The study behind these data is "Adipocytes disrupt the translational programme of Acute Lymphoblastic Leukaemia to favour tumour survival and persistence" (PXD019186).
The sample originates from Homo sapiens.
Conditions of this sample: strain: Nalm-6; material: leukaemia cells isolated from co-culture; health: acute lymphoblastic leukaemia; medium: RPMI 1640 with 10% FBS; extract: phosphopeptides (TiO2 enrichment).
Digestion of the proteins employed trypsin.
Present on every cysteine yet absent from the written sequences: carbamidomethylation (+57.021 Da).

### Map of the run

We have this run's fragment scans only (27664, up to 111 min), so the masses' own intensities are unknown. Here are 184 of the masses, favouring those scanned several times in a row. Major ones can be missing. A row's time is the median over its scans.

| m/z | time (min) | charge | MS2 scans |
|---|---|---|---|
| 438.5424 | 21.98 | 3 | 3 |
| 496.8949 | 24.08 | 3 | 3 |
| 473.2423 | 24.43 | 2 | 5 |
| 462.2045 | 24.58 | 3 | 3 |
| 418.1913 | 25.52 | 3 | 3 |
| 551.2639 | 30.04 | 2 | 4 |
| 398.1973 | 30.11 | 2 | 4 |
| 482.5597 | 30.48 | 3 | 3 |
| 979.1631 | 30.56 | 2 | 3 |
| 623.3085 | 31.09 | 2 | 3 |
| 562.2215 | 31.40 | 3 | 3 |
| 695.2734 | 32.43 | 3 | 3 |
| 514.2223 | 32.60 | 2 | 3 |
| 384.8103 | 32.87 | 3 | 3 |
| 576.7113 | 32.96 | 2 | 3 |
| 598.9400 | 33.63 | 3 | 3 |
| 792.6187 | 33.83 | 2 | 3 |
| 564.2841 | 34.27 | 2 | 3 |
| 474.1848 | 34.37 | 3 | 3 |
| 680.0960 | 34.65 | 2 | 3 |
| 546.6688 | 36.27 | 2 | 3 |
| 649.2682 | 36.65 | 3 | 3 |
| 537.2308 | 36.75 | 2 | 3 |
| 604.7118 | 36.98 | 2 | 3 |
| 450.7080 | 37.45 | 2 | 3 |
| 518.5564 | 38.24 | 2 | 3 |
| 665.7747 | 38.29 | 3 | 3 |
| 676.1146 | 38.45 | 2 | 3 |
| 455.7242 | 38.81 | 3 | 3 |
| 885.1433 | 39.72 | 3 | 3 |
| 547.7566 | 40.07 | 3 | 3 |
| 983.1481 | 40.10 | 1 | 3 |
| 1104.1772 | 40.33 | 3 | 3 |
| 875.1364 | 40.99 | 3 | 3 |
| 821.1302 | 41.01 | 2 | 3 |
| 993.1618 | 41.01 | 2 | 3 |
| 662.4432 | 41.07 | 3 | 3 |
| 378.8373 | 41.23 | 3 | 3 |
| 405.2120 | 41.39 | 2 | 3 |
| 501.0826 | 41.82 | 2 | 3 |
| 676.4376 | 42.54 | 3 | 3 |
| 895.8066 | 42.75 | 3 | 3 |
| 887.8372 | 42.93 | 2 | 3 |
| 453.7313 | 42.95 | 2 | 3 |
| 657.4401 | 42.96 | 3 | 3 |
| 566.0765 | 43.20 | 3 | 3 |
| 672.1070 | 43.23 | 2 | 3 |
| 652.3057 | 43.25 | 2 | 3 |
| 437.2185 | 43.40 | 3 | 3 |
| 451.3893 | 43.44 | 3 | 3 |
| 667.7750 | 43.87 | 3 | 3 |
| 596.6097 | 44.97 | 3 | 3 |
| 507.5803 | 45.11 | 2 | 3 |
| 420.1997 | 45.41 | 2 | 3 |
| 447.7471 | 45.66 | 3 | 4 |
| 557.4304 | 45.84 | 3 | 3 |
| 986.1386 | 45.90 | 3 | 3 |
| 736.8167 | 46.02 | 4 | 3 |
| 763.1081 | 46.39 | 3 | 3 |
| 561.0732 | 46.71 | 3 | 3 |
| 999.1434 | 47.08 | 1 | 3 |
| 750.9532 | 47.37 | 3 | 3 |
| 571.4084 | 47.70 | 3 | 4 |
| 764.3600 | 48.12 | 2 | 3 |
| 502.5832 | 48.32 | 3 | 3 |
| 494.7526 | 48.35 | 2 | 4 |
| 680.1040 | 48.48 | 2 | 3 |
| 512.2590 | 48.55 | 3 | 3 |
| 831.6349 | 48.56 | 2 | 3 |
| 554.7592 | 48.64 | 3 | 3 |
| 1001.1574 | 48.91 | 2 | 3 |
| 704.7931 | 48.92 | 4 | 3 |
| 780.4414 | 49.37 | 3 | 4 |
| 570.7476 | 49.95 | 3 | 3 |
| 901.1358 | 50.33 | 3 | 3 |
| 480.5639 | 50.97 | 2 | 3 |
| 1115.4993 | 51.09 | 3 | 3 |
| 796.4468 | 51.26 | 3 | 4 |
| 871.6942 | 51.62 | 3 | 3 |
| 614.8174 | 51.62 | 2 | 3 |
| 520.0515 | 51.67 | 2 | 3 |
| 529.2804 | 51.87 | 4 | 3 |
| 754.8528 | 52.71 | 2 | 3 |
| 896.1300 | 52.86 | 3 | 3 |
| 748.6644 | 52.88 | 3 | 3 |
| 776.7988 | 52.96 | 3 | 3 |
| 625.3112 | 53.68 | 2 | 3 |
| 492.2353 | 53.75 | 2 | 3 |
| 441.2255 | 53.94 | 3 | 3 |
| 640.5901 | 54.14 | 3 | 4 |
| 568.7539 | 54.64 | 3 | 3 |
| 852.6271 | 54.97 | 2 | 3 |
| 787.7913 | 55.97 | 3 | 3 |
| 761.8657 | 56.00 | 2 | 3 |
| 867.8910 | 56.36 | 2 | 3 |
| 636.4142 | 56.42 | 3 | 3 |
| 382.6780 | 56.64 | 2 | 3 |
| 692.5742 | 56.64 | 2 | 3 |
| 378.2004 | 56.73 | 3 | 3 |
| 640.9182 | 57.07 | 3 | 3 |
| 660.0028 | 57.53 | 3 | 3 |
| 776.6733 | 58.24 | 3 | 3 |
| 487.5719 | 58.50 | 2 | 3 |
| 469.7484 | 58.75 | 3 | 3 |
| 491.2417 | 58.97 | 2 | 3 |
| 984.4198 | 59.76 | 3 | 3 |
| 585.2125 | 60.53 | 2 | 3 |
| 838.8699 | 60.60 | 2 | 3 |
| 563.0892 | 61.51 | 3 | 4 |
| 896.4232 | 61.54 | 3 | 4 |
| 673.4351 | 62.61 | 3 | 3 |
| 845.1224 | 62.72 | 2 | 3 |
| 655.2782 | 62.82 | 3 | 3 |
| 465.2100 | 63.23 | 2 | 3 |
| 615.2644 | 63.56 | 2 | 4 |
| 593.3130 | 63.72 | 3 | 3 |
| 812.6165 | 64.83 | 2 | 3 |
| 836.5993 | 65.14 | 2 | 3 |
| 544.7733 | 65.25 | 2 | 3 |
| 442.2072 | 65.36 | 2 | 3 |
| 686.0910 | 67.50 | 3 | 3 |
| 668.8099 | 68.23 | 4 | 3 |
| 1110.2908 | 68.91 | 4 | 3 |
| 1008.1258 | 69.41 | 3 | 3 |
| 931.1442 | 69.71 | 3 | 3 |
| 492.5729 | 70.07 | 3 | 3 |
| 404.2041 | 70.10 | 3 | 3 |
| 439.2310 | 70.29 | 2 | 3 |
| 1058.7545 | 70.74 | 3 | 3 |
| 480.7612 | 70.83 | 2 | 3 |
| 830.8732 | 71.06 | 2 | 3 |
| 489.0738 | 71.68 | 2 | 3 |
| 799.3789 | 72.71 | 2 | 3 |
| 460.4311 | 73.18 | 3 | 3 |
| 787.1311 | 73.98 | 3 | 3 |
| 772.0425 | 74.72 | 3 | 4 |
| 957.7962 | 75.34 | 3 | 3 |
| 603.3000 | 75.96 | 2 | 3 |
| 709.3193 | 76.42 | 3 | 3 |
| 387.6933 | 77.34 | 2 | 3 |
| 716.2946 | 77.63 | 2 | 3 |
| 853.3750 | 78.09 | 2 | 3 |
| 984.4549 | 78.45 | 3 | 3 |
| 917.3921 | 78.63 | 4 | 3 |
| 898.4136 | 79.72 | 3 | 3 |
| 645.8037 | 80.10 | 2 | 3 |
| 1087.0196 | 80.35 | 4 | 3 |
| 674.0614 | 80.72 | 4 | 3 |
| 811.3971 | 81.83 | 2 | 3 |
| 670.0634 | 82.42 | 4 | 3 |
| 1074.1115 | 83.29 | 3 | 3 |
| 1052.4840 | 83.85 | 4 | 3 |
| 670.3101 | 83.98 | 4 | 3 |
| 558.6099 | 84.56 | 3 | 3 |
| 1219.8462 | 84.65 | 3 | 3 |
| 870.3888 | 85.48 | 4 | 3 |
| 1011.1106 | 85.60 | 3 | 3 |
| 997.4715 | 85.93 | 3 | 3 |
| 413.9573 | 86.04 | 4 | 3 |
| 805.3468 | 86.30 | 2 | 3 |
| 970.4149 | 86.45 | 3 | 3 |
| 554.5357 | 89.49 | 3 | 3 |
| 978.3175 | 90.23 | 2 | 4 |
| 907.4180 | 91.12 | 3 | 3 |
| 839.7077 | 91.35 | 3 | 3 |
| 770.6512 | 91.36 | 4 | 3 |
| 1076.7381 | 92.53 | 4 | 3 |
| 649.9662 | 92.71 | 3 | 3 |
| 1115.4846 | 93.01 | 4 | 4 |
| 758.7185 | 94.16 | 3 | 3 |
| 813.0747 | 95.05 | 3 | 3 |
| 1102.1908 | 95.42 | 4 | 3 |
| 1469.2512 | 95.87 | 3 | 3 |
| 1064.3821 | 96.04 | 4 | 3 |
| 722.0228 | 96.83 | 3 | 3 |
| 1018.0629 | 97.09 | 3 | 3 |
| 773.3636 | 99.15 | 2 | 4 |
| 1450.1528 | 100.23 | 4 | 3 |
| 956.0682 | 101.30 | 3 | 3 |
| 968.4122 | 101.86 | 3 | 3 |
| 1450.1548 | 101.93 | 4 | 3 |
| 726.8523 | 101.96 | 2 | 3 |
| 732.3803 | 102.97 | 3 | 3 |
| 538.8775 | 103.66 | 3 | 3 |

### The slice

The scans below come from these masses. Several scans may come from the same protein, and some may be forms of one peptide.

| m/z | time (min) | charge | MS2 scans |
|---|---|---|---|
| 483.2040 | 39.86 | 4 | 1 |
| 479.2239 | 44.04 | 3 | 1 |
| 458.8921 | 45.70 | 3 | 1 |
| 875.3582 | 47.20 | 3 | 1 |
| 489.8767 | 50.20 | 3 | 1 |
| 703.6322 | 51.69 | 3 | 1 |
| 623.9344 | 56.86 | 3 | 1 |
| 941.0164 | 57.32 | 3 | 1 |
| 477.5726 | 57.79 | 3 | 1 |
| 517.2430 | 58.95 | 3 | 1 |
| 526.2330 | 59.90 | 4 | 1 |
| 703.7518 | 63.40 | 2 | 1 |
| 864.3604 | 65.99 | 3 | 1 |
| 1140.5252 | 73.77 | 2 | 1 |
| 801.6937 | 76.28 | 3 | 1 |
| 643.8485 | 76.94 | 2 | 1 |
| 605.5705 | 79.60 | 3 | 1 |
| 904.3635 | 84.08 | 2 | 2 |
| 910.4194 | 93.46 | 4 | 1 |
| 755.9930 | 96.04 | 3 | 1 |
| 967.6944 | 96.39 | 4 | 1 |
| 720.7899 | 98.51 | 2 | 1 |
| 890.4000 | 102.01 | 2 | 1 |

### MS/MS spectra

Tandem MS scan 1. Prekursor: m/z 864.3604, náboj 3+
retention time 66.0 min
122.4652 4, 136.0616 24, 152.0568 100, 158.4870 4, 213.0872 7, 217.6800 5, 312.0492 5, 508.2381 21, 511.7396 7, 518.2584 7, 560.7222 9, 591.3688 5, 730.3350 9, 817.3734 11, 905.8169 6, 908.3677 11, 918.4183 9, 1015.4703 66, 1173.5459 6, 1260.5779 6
Explained peaks:
y9: 1015.4703
y9++: 508.2381
b8-H3PO4: 908.3677
y7: 817.3734
b10-H3PO4++: 560.7222
y8: 918.4183
y6: 730.3350
y4: 518.2584
internal PD: 213.0872
y12: 1260.5779
y11: 1173.5459
Ranking:
#1 SRSLS[+79.9663]NS[+79.9663]NPDISGTPTSPDDEVR [0.15]
#2 SRS[+79.9663]LSNS[+79.9663]NPDISGTPTSPDDEVR [0.15]
#3 S[+79.9663]RSLSNS[+79.9663]NPDISGTPTSPDDEVR [0.15]
#4 SRS[+79.9663]LS[+79.9663]NSNPDISGTPTSPDDEVR [0.15]
Source protein: Dedicator of cytokinesis protein 7 (DOCK7, Q96N67), if the peptide is right

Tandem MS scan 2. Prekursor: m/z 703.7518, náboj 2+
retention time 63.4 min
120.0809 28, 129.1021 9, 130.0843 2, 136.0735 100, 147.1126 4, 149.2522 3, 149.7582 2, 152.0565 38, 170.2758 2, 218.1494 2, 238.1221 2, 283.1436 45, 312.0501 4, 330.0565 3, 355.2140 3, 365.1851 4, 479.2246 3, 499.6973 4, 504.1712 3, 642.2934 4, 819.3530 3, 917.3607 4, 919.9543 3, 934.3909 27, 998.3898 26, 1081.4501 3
Explained peaks:
imm. Y: 136.0735
a2: 283.1436
imm. F: 120.0809
y9-H3PO4: 998.3898
y1-H2O: 129.1021
y1: 147.1126
y5: 642.2934
y9-H3PO4++: 499.6973
y3: 365.1851
y4: 479.2246
y2: 218.1494
y1-NH3: 130.0843
Ranking:
#1 YFDS[+79.9663]GDYNM[+15.9949]AK [0.99]
Source protein: Alpha-endosulfine (ENSA, O43768) (or a close relative)

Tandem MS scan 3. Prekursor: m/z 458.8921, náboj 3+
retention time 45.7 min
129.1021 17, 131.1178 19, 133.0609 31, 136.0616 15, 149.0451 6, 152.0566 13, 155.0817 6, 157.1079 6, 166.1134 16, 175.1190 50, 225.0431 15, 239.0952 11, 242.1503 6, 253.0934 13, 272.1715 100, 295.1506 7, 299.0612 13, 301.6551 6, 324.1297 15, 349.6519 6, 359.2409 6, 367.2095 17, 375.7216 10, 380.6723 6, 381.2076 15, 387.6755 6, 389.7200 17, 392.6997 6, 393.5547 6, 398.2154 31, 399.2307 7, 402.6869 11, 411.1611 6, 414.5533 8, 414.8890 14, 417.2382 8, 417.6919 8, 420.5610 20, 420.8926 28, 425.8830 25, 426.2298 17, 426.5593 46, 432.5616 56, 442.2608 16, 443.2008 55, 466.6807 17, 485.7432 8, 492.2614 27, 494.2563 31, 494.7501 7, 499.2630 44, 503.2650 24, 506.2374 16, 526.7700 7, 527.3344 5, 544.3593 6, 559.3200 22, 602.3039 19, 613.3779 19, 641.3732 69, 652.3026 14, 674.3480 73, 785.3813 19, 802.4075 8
Explained peaks:
y2: 272.1715
b6: 641.3732
y1: 175.1190
y5-H3PO4: 499.2630
y4-H3PO4: 398.2154
b10-H3PO4++: 503.2650
a6: 613.3779
b7++: 389.7200
precursor-H3PO4+++: 426.2298
b7-NH3++: 381.2076
y1-H2O: 157.1079
b5: 527.3344
Ranking:
#1 RGLLSNHTGS[+79.9663]PR [0.98]
Source protein: Chromatin assembly factor 1 subunit A (CHAF1A, Q13111)

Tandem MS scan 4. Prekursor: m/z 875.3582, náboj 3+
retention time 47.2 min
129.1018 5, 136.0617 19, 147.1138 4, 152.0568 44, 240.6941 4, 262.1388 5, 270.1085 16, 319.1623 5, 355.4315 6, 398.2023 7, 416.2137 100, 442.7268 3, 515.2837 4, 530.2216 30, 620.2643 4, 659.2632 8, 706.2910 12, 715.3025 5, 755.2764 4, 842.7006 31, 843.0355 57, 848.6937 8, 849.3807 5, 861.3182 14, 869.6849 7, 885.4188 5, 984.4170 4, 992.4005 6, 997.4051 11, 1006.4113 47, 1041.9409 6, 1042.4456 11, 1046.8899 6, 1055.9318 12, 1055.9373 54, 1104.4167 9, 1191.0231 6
Explained peaks:
y4: 416.2137
precursor-H3PO4+++ iso1: 843.0355
b19-H3PO4++: 1055.9373
b18-H3PO4++: 1006.4113
precursor-H3PO4+++: 842.7006
b4: 530.2216
internal PGD: 270.1085
b14-H2O++: 861.3182
b12-H3PO4++: 706.2910
b5: 659.2632
y4-H2O: 398.2023
precursor-NH3+++: 869.6849
b18-NH3++: 1046.8899
y3: 319.1623
y9: 885.4188
y2: 262.1388
y1-H2O: 129.1018
y5: 515.2837
b10-H3PO4++: 620.2643
b12++: 755.2764
y1: 147.1138
Ranking:
#1 REEDEPEERS[+79.9663]GDETPGSEVPGDK [0.85]
Source protein: Heterogeneous nuclear ribonucleoprotein U-like protein 2 (HNRNPUL2, Q1KMD3)

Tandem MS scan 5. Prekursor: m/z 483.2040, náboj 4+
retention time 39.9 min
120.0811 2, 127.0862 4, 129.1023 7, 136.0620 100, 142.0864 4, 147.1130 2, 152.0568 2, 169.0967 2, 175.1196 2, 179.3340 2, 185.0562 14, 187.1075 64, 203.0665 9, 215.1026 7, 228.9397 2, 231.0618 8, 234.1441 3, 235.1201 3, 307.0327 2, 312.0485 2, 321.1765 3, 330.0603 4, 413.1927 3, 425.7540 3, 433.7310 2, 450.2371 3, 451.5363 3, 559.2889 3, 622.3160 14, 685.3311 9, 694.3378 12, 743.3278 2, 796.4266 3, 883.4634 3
Explained peaks:
a2: 187.1075
y12-H3PO4++: 622.3160
y14-H3PO4++: 694.3378
b2: 215.1026
y1-H2O: 129.1023
y7: 796.4266
y3: 321.1765
y8: 883.4634
y10++: 559.2889
y2: 234.1441
y14++: 743.3278
y1: 147.1130
Ranking:
#1 DVDDGSGS[+79.9663]PHSPHQLSSK [0.90]
#2 DVDDGS[+79.9663]GSPHSPHQLSSK [0.05]
Source protein: Serine/threonine-protein kinase WNK1 (WNK1, Q9H4A3)

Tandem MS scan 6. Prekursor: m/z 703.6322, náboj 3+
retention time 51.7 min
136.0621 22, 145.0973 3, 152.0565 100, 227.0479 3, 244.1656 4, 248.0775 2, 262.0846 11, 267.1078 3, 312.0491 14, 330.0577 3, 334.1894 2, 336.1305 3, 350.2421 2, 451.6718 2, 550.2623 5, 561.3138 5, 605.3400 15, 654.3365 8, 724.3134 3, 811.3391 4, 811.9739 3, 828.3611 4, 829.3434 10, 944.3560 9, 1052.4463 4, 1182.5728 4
Explained peaks:
b2: 262.0846
y7: 829.3434
y8: 944.3560
y2: 244.1656
b10: 1052.4463
b7: 811.3391
b6: 724.3134
Ranking:
#1 TCPVHESPSGIDTSETS[+79.9663]PK [0.60]
#2 TCPVHESPSGIDTS[+79.9663]ETSPK [0.10]
#3 TCPVHESPSGIDTSET[+79.9663]SPK [0.10]
#4 TCPVHESPSGIDT[+79.9663]SETSPK [0.05]
Source protein: GON-4-like protein (GON4L, Q3T8J9)

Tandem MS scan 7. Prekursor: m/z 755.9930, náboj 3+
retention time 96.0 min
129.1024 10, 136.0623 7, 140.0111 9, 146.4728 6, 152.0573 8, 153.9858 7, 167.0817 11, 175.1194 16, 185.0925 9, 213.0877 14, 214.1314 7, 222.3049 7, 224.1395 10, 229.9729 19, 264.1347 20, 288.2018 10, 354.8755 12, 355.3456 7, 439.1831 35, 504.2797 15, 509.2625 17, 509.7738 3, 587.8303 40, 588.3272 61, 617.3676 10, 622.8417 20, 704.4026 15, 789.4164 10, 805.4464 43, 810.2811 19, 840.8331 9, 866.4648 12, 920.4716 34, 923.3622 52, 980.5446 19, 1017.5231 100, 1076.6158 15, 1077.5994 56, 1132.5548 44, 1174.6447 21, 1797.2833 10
Explained peaks:
y9: 1017.5231
b9-H3PO4: 923.3622
y10: 1132.5548
y7: 805.4464
y8: 920.4716
b8-H3PO4: 810.2811
y9++: 509.2625
y1: 175.1194
y6: 704.4026
y4: 504.2797
internal DP: 213.0877
y2: 288.2018
y5: 617.3676
internal DP-CO: 185.0925
b2: 214.1314
Ranking:
#1 RGS[+79.9663]GDTSS[+79.9663]LIDPDTSLSELR [0.20]
#2 RGS[+79.9663]GDTS[+79.9663]SLIDPDTSLSELR [0.20]
#3 RGSGDT[+79.9663]SS[+79.9663]LIDPDTSLSELR [0.15]
#4 RGSGDT[+79.9663]S[+79.9663]SLIDPDTSLSELR [0.15]
Source protein: Leucine-rich repeat flightless-interacting protein 2 (LRRFIP2, Q9Y608), if the peptide is right

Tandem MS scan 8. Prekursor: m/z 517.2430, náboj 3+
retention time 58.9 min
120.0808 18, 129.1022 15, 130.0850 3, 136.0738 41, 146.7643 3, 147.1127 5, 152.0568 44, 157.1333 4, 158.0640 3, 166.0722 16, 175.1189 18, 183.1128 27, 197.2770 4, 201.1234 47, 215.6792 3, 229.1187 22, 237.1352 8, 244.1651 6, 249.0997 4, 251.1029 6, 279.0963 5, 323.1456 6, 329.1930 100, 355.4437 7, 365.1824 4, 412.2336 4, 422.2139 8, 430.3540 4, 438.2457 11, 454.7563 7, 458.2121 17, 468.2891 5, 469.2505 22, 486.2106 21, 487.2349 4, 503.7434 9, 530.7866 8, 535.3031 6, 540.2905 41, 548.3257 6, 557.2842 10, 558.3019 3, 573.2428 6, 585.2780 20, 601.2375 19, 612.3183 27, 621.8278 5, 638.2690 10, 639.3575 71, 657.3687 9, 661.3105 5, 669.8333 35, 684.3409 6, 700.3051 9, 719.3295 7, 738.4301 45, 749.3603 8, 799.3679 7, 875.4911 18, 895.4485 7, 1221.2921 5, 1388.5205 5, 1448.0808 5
Explained peaks:
y3: 329.1930
y7-H3PO4: 639.3575
a2: 201.1234
y8-H3PO4: 738.4301
y6-H3PO4: 540.2905
imm. Y: 136.0738
y13-H3PO4++: 669.8333
y12-H3PO4++: 612.3183
b2: 229.1187
y5-H3PO4: 469.2505
internal YGQH: 486.2106
y1: 175.1189
y9-H3PO4: 875.4911
y9-H3PO4++: 438.2457
y6: 638.2690
y11-H3PO4++: 530.7866
internal HV: 237.1352
internal GQHV: 422.2139
y7-H2O: 719.3295
internal DY-CO: 251.1029
internal GQH: 323.1456
y12++: 661.3105
internal DY: 279.0963
y9++: 487.2349
y4-H3PO4: 412.2336
Ranking:
#1 LDYGQHVVAGT[+79.9663]PGR [0.95]
Source protein: Eukaryotic initiation factor 4A-III (EIF4A3, P38919)

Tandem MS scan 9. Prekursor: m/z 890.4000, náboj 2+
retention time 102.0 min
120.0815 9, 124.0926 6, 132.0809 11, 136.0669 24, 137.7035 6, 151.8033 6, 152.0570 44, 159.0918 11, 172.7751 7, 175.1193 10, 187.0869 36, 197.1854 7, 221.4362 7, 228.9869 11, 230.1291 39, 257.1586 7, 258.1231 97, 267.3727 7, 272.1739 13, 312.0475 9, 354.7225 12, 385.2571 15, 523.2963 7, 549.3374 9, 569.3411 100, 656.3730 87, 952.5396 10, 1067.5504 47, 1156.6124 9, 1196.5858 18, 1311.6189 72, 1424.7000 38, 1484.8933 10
Explained peaks:
y5: 569.3411
b2: 258.1231
y6: 656.3730
y12-H3PO4: 1311.6189
y10-H3PO4: 1067.5504
a2: 230.1291
y13-H3PO4: 1424.7000
y11-H3PO4: 1196.5858
y3: 385.2571
imm. W: 159.0918
y1: 175.1193
Ranking:
#1 AWLDEDS[+79.9663]NLSPSPLR [0.98]
Source protein: INO80 complex subunit B (INO80B, Q9C086)

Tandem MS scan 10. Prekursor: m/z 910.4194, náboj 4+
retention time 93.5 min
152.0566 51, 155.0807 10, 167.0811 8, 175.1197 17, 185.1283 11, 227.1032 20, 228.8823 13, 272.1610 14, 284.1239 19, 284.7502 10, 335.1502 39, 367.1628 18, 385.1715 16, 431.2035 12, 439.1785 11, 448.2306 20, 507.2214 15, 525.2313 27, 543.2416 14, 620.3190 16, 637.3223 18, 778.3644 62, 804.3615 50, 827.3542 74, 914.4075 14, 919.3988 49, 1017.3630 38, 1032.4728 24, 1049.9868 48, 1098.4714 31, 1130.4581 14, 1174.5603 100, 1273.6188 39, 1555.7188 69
Explained peaks:
b13: 1174.5603
y16++: 827.3542
y16-H3PO4: 1555.7188
y16-H3PO4++: 778.3644
y7-H3PO4: 804.3615
y8-H3PO4: 919.3988
b14: 1273.6188
y2: 335.1502
y8: 1017.3630
y22++: 1098.4714
y9-H3PO4: 1032.4728
internal PE: 227.1032
y3: 448.2306
internal PEG: 284.1239
y1: 175.1197
y5: 620.3190
internal PEGT: 385.1715
internal PEGTSA: 543.2416
b3: 272.1610
y9: 1130.4581
y3-NH3: 431.2035
b2: 185.1283
internal PG: 155.0807
Ranking:
#1 LASPSGSTSSGLEVVAPEGTSAPGGGPGTLDDS[+79.9663]ATICR [0.90]
Source protein: Transcription intermediary factor 1-beta (TRIM28, Q13263)

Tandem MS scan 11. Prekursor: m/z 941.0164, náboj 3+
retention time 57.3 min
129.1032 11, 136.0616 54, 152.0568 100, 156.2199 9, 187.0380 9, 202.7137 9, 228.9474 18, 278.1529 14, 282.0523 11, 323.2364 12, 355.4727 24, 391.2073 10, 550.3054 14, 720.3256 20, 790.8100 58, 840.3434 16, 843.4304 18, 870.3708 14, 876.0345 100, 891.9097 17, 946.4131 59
Explained peaks:
y8: 946.4131
y6: 720.3256
y2: 278.1529
y1-H2O: 129.1032
Ranking:
#1 RCQT[+79.9663]AEADS[+79.9663]ESDHEVPEPESEMK [0.25]
#2 RCQTAEADS[+79.9663]ES[+79.9663]DHEVPEPESEMK [0.20]
#3 RCQT[+79.9663]AEADSES[+79.9663]DHEVPEPESEMK [0.15]
Source protein: Condensin complex subunit 3 (NCAPG, Q9BPX3), if the peptide is right

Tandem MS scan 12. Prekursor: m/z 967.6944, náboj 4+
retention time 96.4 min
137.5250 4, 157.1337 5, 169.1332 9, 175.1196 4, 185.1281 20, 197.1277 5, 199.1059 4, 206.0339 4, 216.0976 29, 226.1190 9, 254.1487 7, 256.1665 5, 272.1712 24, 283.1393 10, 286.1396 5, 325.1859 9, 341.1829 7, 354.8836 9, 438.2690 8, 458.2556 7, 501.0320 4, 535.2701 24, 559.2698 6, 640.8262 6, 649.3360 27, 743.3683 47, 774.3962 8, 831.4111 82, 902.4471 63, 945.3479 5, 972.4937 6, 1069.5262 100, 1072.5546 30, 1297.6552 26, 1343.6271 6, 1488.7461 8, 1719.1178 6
Explained peaks:
y7: 831.4111
y8: 902.4471
y10: 1072.5546
internal SQ: 216.0976
y12++: 649.3360
y12: 1297.6552
y2: 272.1712
b2: 185.1281
internal PQG: 283.1393
b4-H2O: 325.1859
internal PQ: 226.1190
internal PV-CO: 169.1332
b5-H2O: 438.2690
y6: 774.3962
internal PVGS: 341.1829
y3: 458.2556
internal PVG: 254.1487
y12-NH3++: 640.8262
b13: 1343.6271
a2: 157.1337
b3: 256.1665
internal PST: 286.1396
internal PV: 197.1277
y1: 175.1196
internal TP: 199.1059
Ranking:
#1 ALASIYSPDHSSNNFSSS[+79.9663]PSTPVGSPQGLAGTSQWPR [0.25]
#2 ALASIYSPDHSSNNFSSSPST[+79.9663]PVGSPQGLAGTSQWPR [0.15]
#3 ALASIYSPDHSSNNFSSSPSTPVGS[+79.9663]PQGLAGTSQWPR [0.10]
#4 ALASIYS[+79.9663]PDHSSNNFSSSPSTPVGSPQGLAGTSQWPR [0.10]
Source protein: Isoform E47 of Transcription factor E2-alpha (TCF3, P15923-2) (or a close relative), if the peptide is right

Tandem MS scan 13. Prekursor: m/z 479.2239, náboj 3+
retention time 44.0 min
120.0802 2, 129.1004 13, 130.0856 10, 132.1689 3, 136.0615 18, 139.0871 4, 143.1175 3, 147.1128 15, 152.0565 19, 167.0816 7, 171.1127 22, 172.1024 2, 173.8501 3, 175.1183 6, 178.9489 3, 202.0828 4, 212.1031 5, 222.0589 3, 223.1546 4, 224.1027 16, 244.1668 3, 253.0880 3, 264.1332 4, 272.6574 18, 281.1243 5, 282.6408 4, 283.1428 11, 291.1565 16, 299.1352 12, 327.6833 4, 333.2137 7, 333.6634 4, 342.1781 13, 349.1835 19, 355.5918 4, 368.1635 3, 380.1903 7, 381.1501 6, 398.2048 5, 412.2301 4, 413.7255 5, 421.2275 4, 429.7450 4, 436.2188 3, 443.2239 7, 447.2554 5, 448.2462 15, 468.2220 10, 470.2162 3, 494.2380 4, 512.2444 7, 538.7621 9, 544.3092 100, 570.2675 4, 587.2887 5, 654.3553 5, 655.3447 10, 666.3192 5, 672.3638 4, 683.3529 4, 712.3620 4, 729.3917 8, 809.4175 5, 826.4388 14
Explained peaks:
y5: 544.3092
b2: 171.1127
y5++: 272.6574
y1: 147.1128
y8: 826.4388
y1-H2O: 129.1004
internal PNS: 299.1352
y1-NH3: 130.0856
y6-NH3: 655.3447
y7: 729.3917
y3: 333.2137
b6-H3PO4: 512.2444
internal PGQP: 380.1903
b5: 443.2239
b8-H3PO4: 666.3192
internal PNS-H2O: 281.1243
internal PNSV: 398.2048
y4: 447.2554
y8-NH3: 809.4175
y6-H2O: 654.3553
internal PN: 212.1031
y8++: 413.7255
y7-NH3: 712.3620
internal SN: 202.0828
y6-H2O++: 327.6833
internal PGQPN: 494.2380
y6: 672.3638
a2: 143.1175
Ranking:
#1 LGASNS[+79.9663]PGQPNSVK [0.90]
#2 LGAS[+79.9663]NSPGQPNSVK [0.10]
Source protein: RNA-binding protein 25 (RBM25, P49756)

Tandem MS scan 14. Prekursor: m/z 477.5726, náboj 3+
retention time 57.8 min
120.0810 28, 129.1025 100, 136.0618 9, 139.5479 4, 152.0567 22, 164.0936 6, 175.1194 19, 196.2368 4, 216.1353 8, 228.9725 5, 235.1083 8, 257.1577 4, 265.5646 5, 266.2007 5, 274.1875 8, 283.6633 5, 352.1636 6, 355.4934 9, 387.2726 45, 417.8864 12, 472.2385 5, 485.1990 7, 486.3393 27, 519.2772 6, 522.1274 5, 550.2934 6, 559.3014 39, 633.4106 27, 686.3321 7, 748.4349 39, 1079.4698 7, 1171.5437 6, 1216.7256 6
Explained peaks:
y3: 387.2726
y6: 748.4349
y10-H3PO4++: 559.3014
imm. F: 120.0810
y5: 633.4106
y4: 486.3393
y1: 175.1194
b2: 216.1353
y2: 274.1875
y2-NH3: 257.1577
Ranking:
#1 SKGS[+79.9663]DKDFVIVR [0.98]
Source protein: S-phase kinase-associated protein 2 (SKP2, Q13309)

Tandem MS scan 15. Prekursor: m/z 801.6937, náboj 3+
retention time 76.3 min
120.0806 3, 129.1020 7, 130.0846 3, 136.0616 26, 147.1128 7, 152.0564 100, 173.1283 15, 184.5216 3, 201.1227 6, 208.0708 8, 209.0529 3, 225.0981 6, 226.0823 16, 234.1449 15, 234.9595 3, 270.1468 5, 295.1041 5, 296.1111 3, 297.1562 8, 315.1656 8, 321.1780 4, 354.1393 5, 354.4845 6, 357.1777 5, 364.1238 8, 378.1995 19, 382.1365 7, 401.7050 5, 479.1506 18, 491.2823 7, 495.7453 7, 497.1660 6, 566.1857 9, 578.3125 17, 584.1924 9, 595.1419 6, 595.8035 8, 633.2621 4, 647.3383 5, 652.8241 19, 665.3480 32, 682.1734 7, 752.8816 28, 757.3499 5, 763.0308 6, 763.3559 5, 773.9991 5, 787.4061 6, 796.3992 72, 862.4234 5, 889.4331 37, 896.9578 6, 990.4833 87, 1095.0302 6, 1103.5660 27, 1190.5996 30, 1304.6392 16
Explained peaks:
y10: 990.4833
y16++: 796.3992
y9: 889.4331
y7: 665.3480
y12: 1190.5996
y15++: 752.8816
y11: 1103.5660
y4: 378.1995
y13++: 652.8241
y6: 578.3125
b2-NH3: 226.0823
y13: 1304.6392
internal SI-CO: 173.1283
y2: 234.1449
internal SLN-H2O: 297.1562
y12++: 595.8035
internal SLN: 315.1656
b6-NH3: 682.1734
y10++: 495.7453
y1-H2O: 129.1020
y5: 491.2823
y1: 147.1128
internal SI: 201.1227
b5-NH3: 595.1419
b2-H2O: 225.0981
y8++: 401.7050
y7-H2O: 647.3383
y3: 321.1780
y1-NH3: 130.0846
Ranking:
#1 QNSS[+79.9663]DSISSLNSITSHSSIGSSK [0.50]
#2 QNS[+79.9663]SDSISSLNSITSHSSIGSSK [0.45]
Source protein: Neuron navigator 1 (NAV1, Q8NEY1)

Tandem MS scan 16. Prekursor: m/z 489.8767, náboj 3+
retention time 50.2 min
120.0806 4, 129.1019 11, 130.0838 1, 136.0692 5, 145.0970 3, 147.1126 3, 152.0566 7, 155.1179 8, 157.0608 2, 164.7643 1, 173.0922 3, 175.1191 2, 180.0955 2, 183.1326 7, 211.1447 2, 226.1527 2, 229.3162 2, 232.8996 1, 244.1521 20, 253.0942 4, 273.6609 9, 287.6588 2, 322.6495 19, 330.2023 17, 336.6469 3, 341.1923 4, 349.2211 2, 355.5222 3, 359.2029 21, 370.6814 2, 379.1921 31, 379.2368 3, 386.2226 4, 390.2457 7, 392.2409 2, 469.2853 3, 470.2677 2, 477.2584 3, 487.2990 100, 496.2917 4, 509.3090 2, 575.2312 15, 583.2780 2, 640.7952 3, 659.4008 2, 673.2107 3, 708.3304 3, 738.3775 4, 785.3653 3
Explained peaks:
y4: 487.2990
y4++: 244.1521
y1-H2O: 129.1019
y3: 390.2457
a2: 253.0942
internal PSR: 341.1923
b5-H3PO4: 673.2107
y1: 147.1126
y4-H2O: 469.2853
y4-NH3: 470.2677
y6++: 349.2211
y1-NH3: 130.0838
Ranking:
#1 S[+79.9663]LS[+79.9663]RS[+79.9663]PLPSRK [0.70]
Source protein: Cyclin-dependent kinase 12 (CDK12, Q9NYV4), if the peptide is right

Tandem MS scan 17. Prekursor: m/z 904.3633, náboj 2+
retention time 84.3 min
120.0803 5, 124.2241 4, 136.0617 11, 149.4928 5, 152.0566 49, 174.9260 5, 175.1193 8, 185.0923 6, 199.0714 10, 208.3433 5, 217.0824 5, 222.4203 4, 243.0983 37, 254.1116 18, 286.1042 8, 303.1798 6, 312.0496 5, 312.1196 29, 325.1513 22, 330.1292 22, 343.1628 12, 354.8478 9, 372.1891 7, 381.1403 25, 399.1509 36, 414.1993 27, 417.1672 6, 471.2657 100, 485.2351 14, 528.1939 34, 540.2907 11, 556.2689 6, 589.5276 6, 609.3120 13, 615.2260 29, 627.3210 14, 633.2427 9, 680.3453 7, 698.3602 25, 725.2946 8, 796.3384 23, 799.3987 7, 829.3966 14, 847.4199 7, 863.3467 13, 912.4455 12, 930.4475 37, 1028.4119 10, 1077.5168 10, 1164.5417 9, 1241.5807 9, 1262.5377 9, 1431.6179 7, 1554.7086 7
Explained peaks:
y4: 471.2657
y9-H3PO4: 930.4475
b2: 243.0983
b4-H2O: 399.1509
b5-H2O: 528.1939
b6-H2O: 615.2260
b3-H2O: 312.1196
y7-H3PO4: 698.3602
y7: 796.3384
b3: 330.1292
y6-H3PO4: 627.3210
y8-H3PO4: 829.3966
b8-H2O: 863.3467
y5-H3PO4: 540.2907
y9: 1028.4119
y10-H3PO4: 1077.5168
internal ES-H2O: 199.0714
y11-H3PO4: 1164.5417
b6: 633.2427
y11: 1262.5377
y1: 175.1193
y6: 725.2946
y2: 303.1798
b4: 417.1672
internal ES: 217.0824
imm. F: 120.0803
Ranking:
#1 [+42.0106]-AESSESFTMASS[+79.9663]PAQR [0.98]
Source protein: DNA replication licensing factor MCM2 (MCM2, P49736)

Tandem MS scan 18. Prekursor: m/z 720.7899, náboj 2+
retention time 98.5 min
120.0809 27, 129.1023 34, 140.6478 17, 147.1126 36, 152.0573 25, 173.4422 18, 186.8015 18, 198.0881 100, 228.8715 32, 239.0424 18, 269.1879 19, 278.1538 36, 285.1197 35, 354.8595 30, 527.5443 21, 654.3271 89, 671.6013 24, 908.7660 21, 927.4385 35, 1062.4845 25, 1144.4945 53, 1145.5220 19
Explained peaks:
b3-H3PO4: 198.0881
y5: 654.3271
y1: 147.1126
y2: 278.1538
y7: 927.4385
b4-H3PO4: 285.1197
y1-H2O: 129.1023
imm. F: 120.0809
y9: 1145.5220
b2: 239.0424
Ranking:
#1 S[+79.9663]AGSMCITQFMK [0.98]
Source protein: Chromatin assembly factor 1 subunit A (CHAF1A, Q13111)

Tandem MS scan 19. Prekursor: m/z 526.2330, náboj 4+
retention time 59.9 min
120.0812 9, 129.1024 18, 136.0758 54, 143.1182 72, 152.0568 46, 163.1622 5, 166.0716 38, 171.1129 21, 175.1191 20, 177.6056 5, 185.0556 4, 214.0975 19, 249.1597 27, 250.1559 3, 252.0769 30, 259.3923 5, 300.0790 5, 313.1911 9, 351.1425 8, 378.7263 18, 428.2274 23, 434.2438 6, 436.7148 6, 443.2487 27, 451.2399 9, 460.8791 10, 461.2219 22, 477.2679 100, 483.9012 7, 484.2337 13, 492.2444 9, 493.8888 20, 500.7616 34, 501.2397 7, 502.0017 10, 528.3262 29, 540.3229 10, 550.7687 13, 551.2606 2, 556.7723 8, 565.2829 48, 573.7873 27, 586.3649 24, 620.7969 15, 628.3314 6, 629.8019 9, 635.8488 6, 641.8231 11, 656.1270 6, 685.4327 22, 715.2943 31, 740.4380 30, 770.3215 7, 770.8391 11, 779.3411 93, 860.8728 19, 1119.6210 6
Explained peaks:
y13-H3PO4++: 779.3411
a2: 143.1182
imm. Y: 136.0758
y9++: 565.2829
y8++: 500.7616
y7++: 443.2487
b2: 171.1129
y14-H3PO4++: 860.8728
y1-H2O: 129.1024
y6++: 378.7263
y10-H2O++: 620.7969
y10++: 629.8019
y8-NH3++: 492.2444
y9-NH3++: 556.7723
y7-H2O++: 434.2438
Ranking:
#1 GLLYDS[+79.9663]DEEDEERPARK [0.98]
Source protein: DNA replication licensing factor MCM2 (MCM2, P49736)

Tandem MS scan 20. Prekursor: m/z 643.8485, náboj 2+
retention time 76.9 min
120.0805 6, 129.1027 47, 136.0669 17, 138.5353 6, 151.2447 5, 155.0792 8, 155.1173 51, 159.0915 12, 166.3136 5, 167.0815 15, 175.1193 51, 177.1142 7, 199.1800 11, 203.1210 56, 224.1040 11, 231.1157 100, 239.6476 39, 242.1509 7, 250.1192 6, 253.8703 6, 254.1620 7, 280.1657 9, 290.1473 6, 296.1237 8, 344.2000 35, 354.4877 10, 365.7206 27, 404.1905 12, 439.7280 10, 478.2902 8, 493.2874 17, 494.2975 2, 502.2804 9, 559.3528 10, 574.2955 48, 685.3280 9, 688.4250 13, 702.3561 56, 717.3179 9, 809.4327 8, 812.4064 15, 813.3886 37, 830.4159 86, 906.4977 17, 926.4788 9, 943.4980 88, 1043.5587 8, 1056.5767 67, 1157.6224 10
Explained peaks:
b2: 231.1157
y8: 943.4980
y7: 830.4159
y9: 1056.5767
y6: 702.3561
a2: 203.1210
y1: 175.1193
y5: 574.2955
y7-NH3: 813.3886
b3: 344.2000
y7-H2O: 812.4064
y3: 404.1905
y8-NH3: 926.4788
y6-NH3: 685.3280
internal LQ: 242.1509
y2: 290.1473
Ranking:
#1 VMLLQQGLNDR [0.99]
Source protein: Condensin complex subunit 3 (NCAPG, Q9BPX3)

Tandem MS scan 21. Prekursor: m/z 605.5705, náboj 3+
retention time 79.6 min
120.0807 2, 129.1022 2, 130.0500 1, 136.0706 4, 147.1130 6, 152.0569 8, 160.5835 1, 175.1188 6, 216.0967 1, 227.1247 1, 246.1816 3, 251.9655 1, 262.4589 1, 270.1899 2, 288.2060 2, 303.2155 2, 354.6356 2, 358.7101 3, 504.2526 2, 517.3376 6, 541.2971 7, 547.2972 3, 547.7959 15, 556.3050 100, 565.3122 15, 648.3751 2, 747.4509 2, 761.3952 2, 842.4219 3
Explained peaks:
y5: 517.3376
y1: 147.1130
y2: 246.1816
y6: 648.3751
y1-H2O: 129.1022
b1: 130.0500
Ranking:
#1 [+42.0106]-SDQDHS[+79.9663]MDEMTAVVK [0.80]
#2 [+42.0106]-S[+79.9663]DQDHSMDEMTAVVK [0.10]
Source protein: Transcription factor Sp1 (SP1, P08047)

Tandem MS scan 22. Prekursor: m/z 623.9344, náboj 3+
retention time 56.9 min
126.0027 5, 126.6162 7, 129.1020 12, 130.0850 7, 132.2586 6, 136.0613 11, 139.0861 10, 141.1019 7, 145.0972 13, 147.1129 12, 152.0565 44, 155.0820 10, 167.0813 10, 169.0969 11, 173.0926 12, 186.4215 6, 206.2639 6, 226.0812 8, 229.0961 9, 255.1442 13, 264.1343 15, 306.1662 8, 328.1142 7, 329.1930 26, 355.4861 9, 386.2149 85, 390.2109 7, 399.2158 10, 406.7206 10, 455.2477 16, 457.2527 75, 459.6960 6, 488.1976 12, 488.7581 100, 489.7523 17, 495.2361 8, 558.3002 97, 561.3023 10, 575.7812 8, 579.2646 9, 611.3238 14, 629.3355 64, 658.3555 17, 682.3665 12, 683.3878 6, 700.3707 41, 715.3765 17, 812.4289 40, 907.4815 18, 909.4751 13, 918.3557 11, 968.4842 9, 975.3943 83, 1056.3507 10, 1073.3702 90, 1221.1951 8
Explained peaks:
y6: 558.3002
b11: 1073.3702
y4: 386.2149
b11-H3PO4: 975.3943
y5: 457.2527
y7: 629.3355
y8: 700.3707
y3: 329.1930
y7-H2O: 611.3238
y2-NH3: 255.1442
internal AT-CO: 145.0972
y8-H2O: 682.3665
b11-H3PO4++: 488.1976
internal AT: 173.0926
internal PA: 169.0969
b10-H3PO4: 918.3557
b11-NH3: 1056.3507
y9++: 399.2158
internal GP: 155.0820
y12: 968.4842
b2: 226.0812
y7-H2O++: 306.1662
internal PA-CO: 141.1019
y9-H2O++: 390.2109
b10-H3PO4++: 459.6960
Ranking:
#1 [-17.0265]-QNSGDS[+79.9663]HLGGGPAATAGGPR [0.55]
#2 [-17.0265]-QNS[+79.9663]GDSHLGGGPAATAGGPR [0.45]
Source protein: Sex comb on midleg-like protein 4 (SCML4, Q8N228)

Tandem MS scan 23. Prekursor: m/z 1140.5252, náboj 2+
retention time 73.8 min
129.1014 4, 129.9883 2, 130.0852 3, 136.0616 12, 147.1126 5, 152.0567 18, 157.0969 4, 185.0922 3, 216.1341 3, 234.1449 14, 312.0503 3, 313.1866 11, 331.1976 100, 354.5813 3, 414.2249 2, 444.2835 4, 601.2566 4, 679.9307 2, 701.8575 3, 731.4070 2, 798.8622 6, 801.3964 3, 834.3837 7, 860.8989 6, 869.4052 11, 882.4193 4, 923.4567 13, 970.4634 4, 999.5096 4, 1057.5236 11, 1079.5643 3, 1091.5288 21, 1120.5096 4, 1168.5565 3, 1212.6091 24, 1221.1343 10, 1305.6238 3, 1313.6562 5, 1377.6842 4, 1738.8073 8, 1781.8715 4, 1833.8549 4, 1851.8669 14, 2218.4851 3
Explained peaks:
y3: 331.1976
y12: 1212.6091
precursor-H3PO4++: 1091.5288
b18-H3PO4: 1851.8669
y2: 234.1449
y3-H2O: 313.1866
b16-H3PO4++: 834.3837
b15-H3PO4++: 798.8622
y13: 1313.6562
y1: 147.1126
y4: 444.2835
y1-H2O: 129.1014
b9-H3PO4: 970.4634
a2: 157.0969
b11-H3PO4: 1168.5565
y2-H2O: 216.1341
b2: 185.0922
y1-NH3: 130.0852
Ranking:
#1 SPS[+79.9663]TTYLHTPTPSEDAAIPSK [0.35]
#2 SPST[+79.9663]TYLHTPTPSEDAAIPSK [0.25]
#3 SPSTT[+79.9663]YLHTPTPSEDAAIPSK [0.20]
#4 S[+79.9663]PSTTYLHTPTPSEDAAIPSK [0.20]
Source protein: Chromatin assembly factor 1 subunit A (CHAF1A, Q13111)

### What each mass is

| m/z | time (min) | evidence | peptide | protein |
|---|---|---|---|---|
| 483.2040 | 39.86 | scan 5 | DVDDGSGS[+79.9663]PHSPHQLSSK (site uncertain) | WNK1 |
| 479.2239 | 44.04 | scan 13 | LGASNS[+79.9663]PGQPNSVK (site uncertain) | RBM25 |
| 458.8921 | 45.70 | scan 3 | RGLLSNHTGS[+79.9663]PR | CHAF1A |
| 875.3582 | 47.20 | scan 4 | REEDEPEERS[+79.9663]GDETPGSEVPGDK | HNRNPUL2 |
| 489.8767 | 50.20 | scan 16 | S[+79.9663]LS[+79.9663]RS[+79.9663]PLPSRK (uncertain) | CDK12, if the peptide is right |
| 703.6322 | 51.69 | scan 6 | TCPVHESPSGIDTSETS[+79.9663]PK (site uncertain) | GON4L |
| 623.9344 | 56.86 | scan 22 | [-17.0265]-QNSGDS[+79.9663]HLGGGPAATAGGPR (site uncertain) | SCML4 |
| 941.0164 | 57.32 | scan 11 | RCQT[+79.9663]AEADS[+79.9663]ESDHEVPEPESEMK (only a guess) | NCAPG, if the peptide is right |
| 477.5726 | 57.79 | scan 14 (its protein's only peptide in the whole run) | SKGS[+79.9663]DKDFVIVR | SKP2 (rests on one peptide) |
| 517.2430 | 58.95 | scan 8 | LDYGQHVVAGT[+79.9663]PGR | EIF4A3 |
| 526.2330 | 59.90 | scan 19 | GLLYDS[+79.9663]DEEDEERPARK | MCM2 |
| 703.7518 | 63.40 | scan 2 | YFDS[+79.9663]GDYNM[+15.9949]AK | ENSA (or a close relative) |
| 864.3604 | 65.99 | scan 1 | SRSLS[+79.9663]NS[+79.9663]NPDISGTPTSPDDEVR (only a guess) | DOCK7, if the peptide is right |
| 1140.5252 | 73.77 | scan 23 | SPS[+79.9663]TTYLHTPTPSEDAAIPSK (site uncertain) | CHAF1A |
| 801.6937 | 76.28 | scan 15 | QNSS[+79.9663]DSISSLNSITSHSSIGSSK (site uncertain) | NAV1 |
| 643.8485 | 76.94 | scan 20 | VMLLQQGLNDR | NCAPG |
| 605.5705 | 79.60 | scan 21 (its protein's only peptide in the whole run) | [+42.0106]-SDQDHS[+79.9663]MDEMTAVVK (site uncertain) | SP1 (rests on one peptide) |
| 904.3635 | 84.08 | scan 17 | [+42.0106]-AESSESFTMASS[+79.9663]PAQR | MCM2 |
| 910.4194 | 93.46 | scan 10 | LASPSGSTSSGLEVVAPEGTSAPGGGPGTLDDS[+79.9663]ATICR | TRIM28 |
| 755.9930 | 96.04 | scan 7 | RGS[+79.9663]GDTSS[+79.9663]LIDPDTSLSELR (only a guess) | LRRFIP2, if the peptide is right |
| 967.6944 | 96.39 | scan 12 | ALASIYSPDHSSNNFSSS[+79.9663]PSTPVGSPQGLAGTSQWPR (only a guess) | TCF3 (or a close relative), if the peptide is right |
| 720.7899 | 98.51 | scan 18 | S[+79.9663]AGSMCITQFMK | CHAF1A |
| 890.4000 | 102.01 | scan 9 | AWLDEDS[+79.9663]NLSPSPLR | INO80B |

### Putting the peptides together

- Scans 3, 18 and 23: 3 peptides of Chromatin assembly factor 1 subunit A (CHAF1A, Q13111). These scans cover residues 763-795 and 873-884 of its 956 residues.
- Scans 17 and 19: 2 peptides of DNA replication licensing factor MCM2 (MCM2, P49736). These scans cover residues 2-17 and 134-150 of its 904 residues.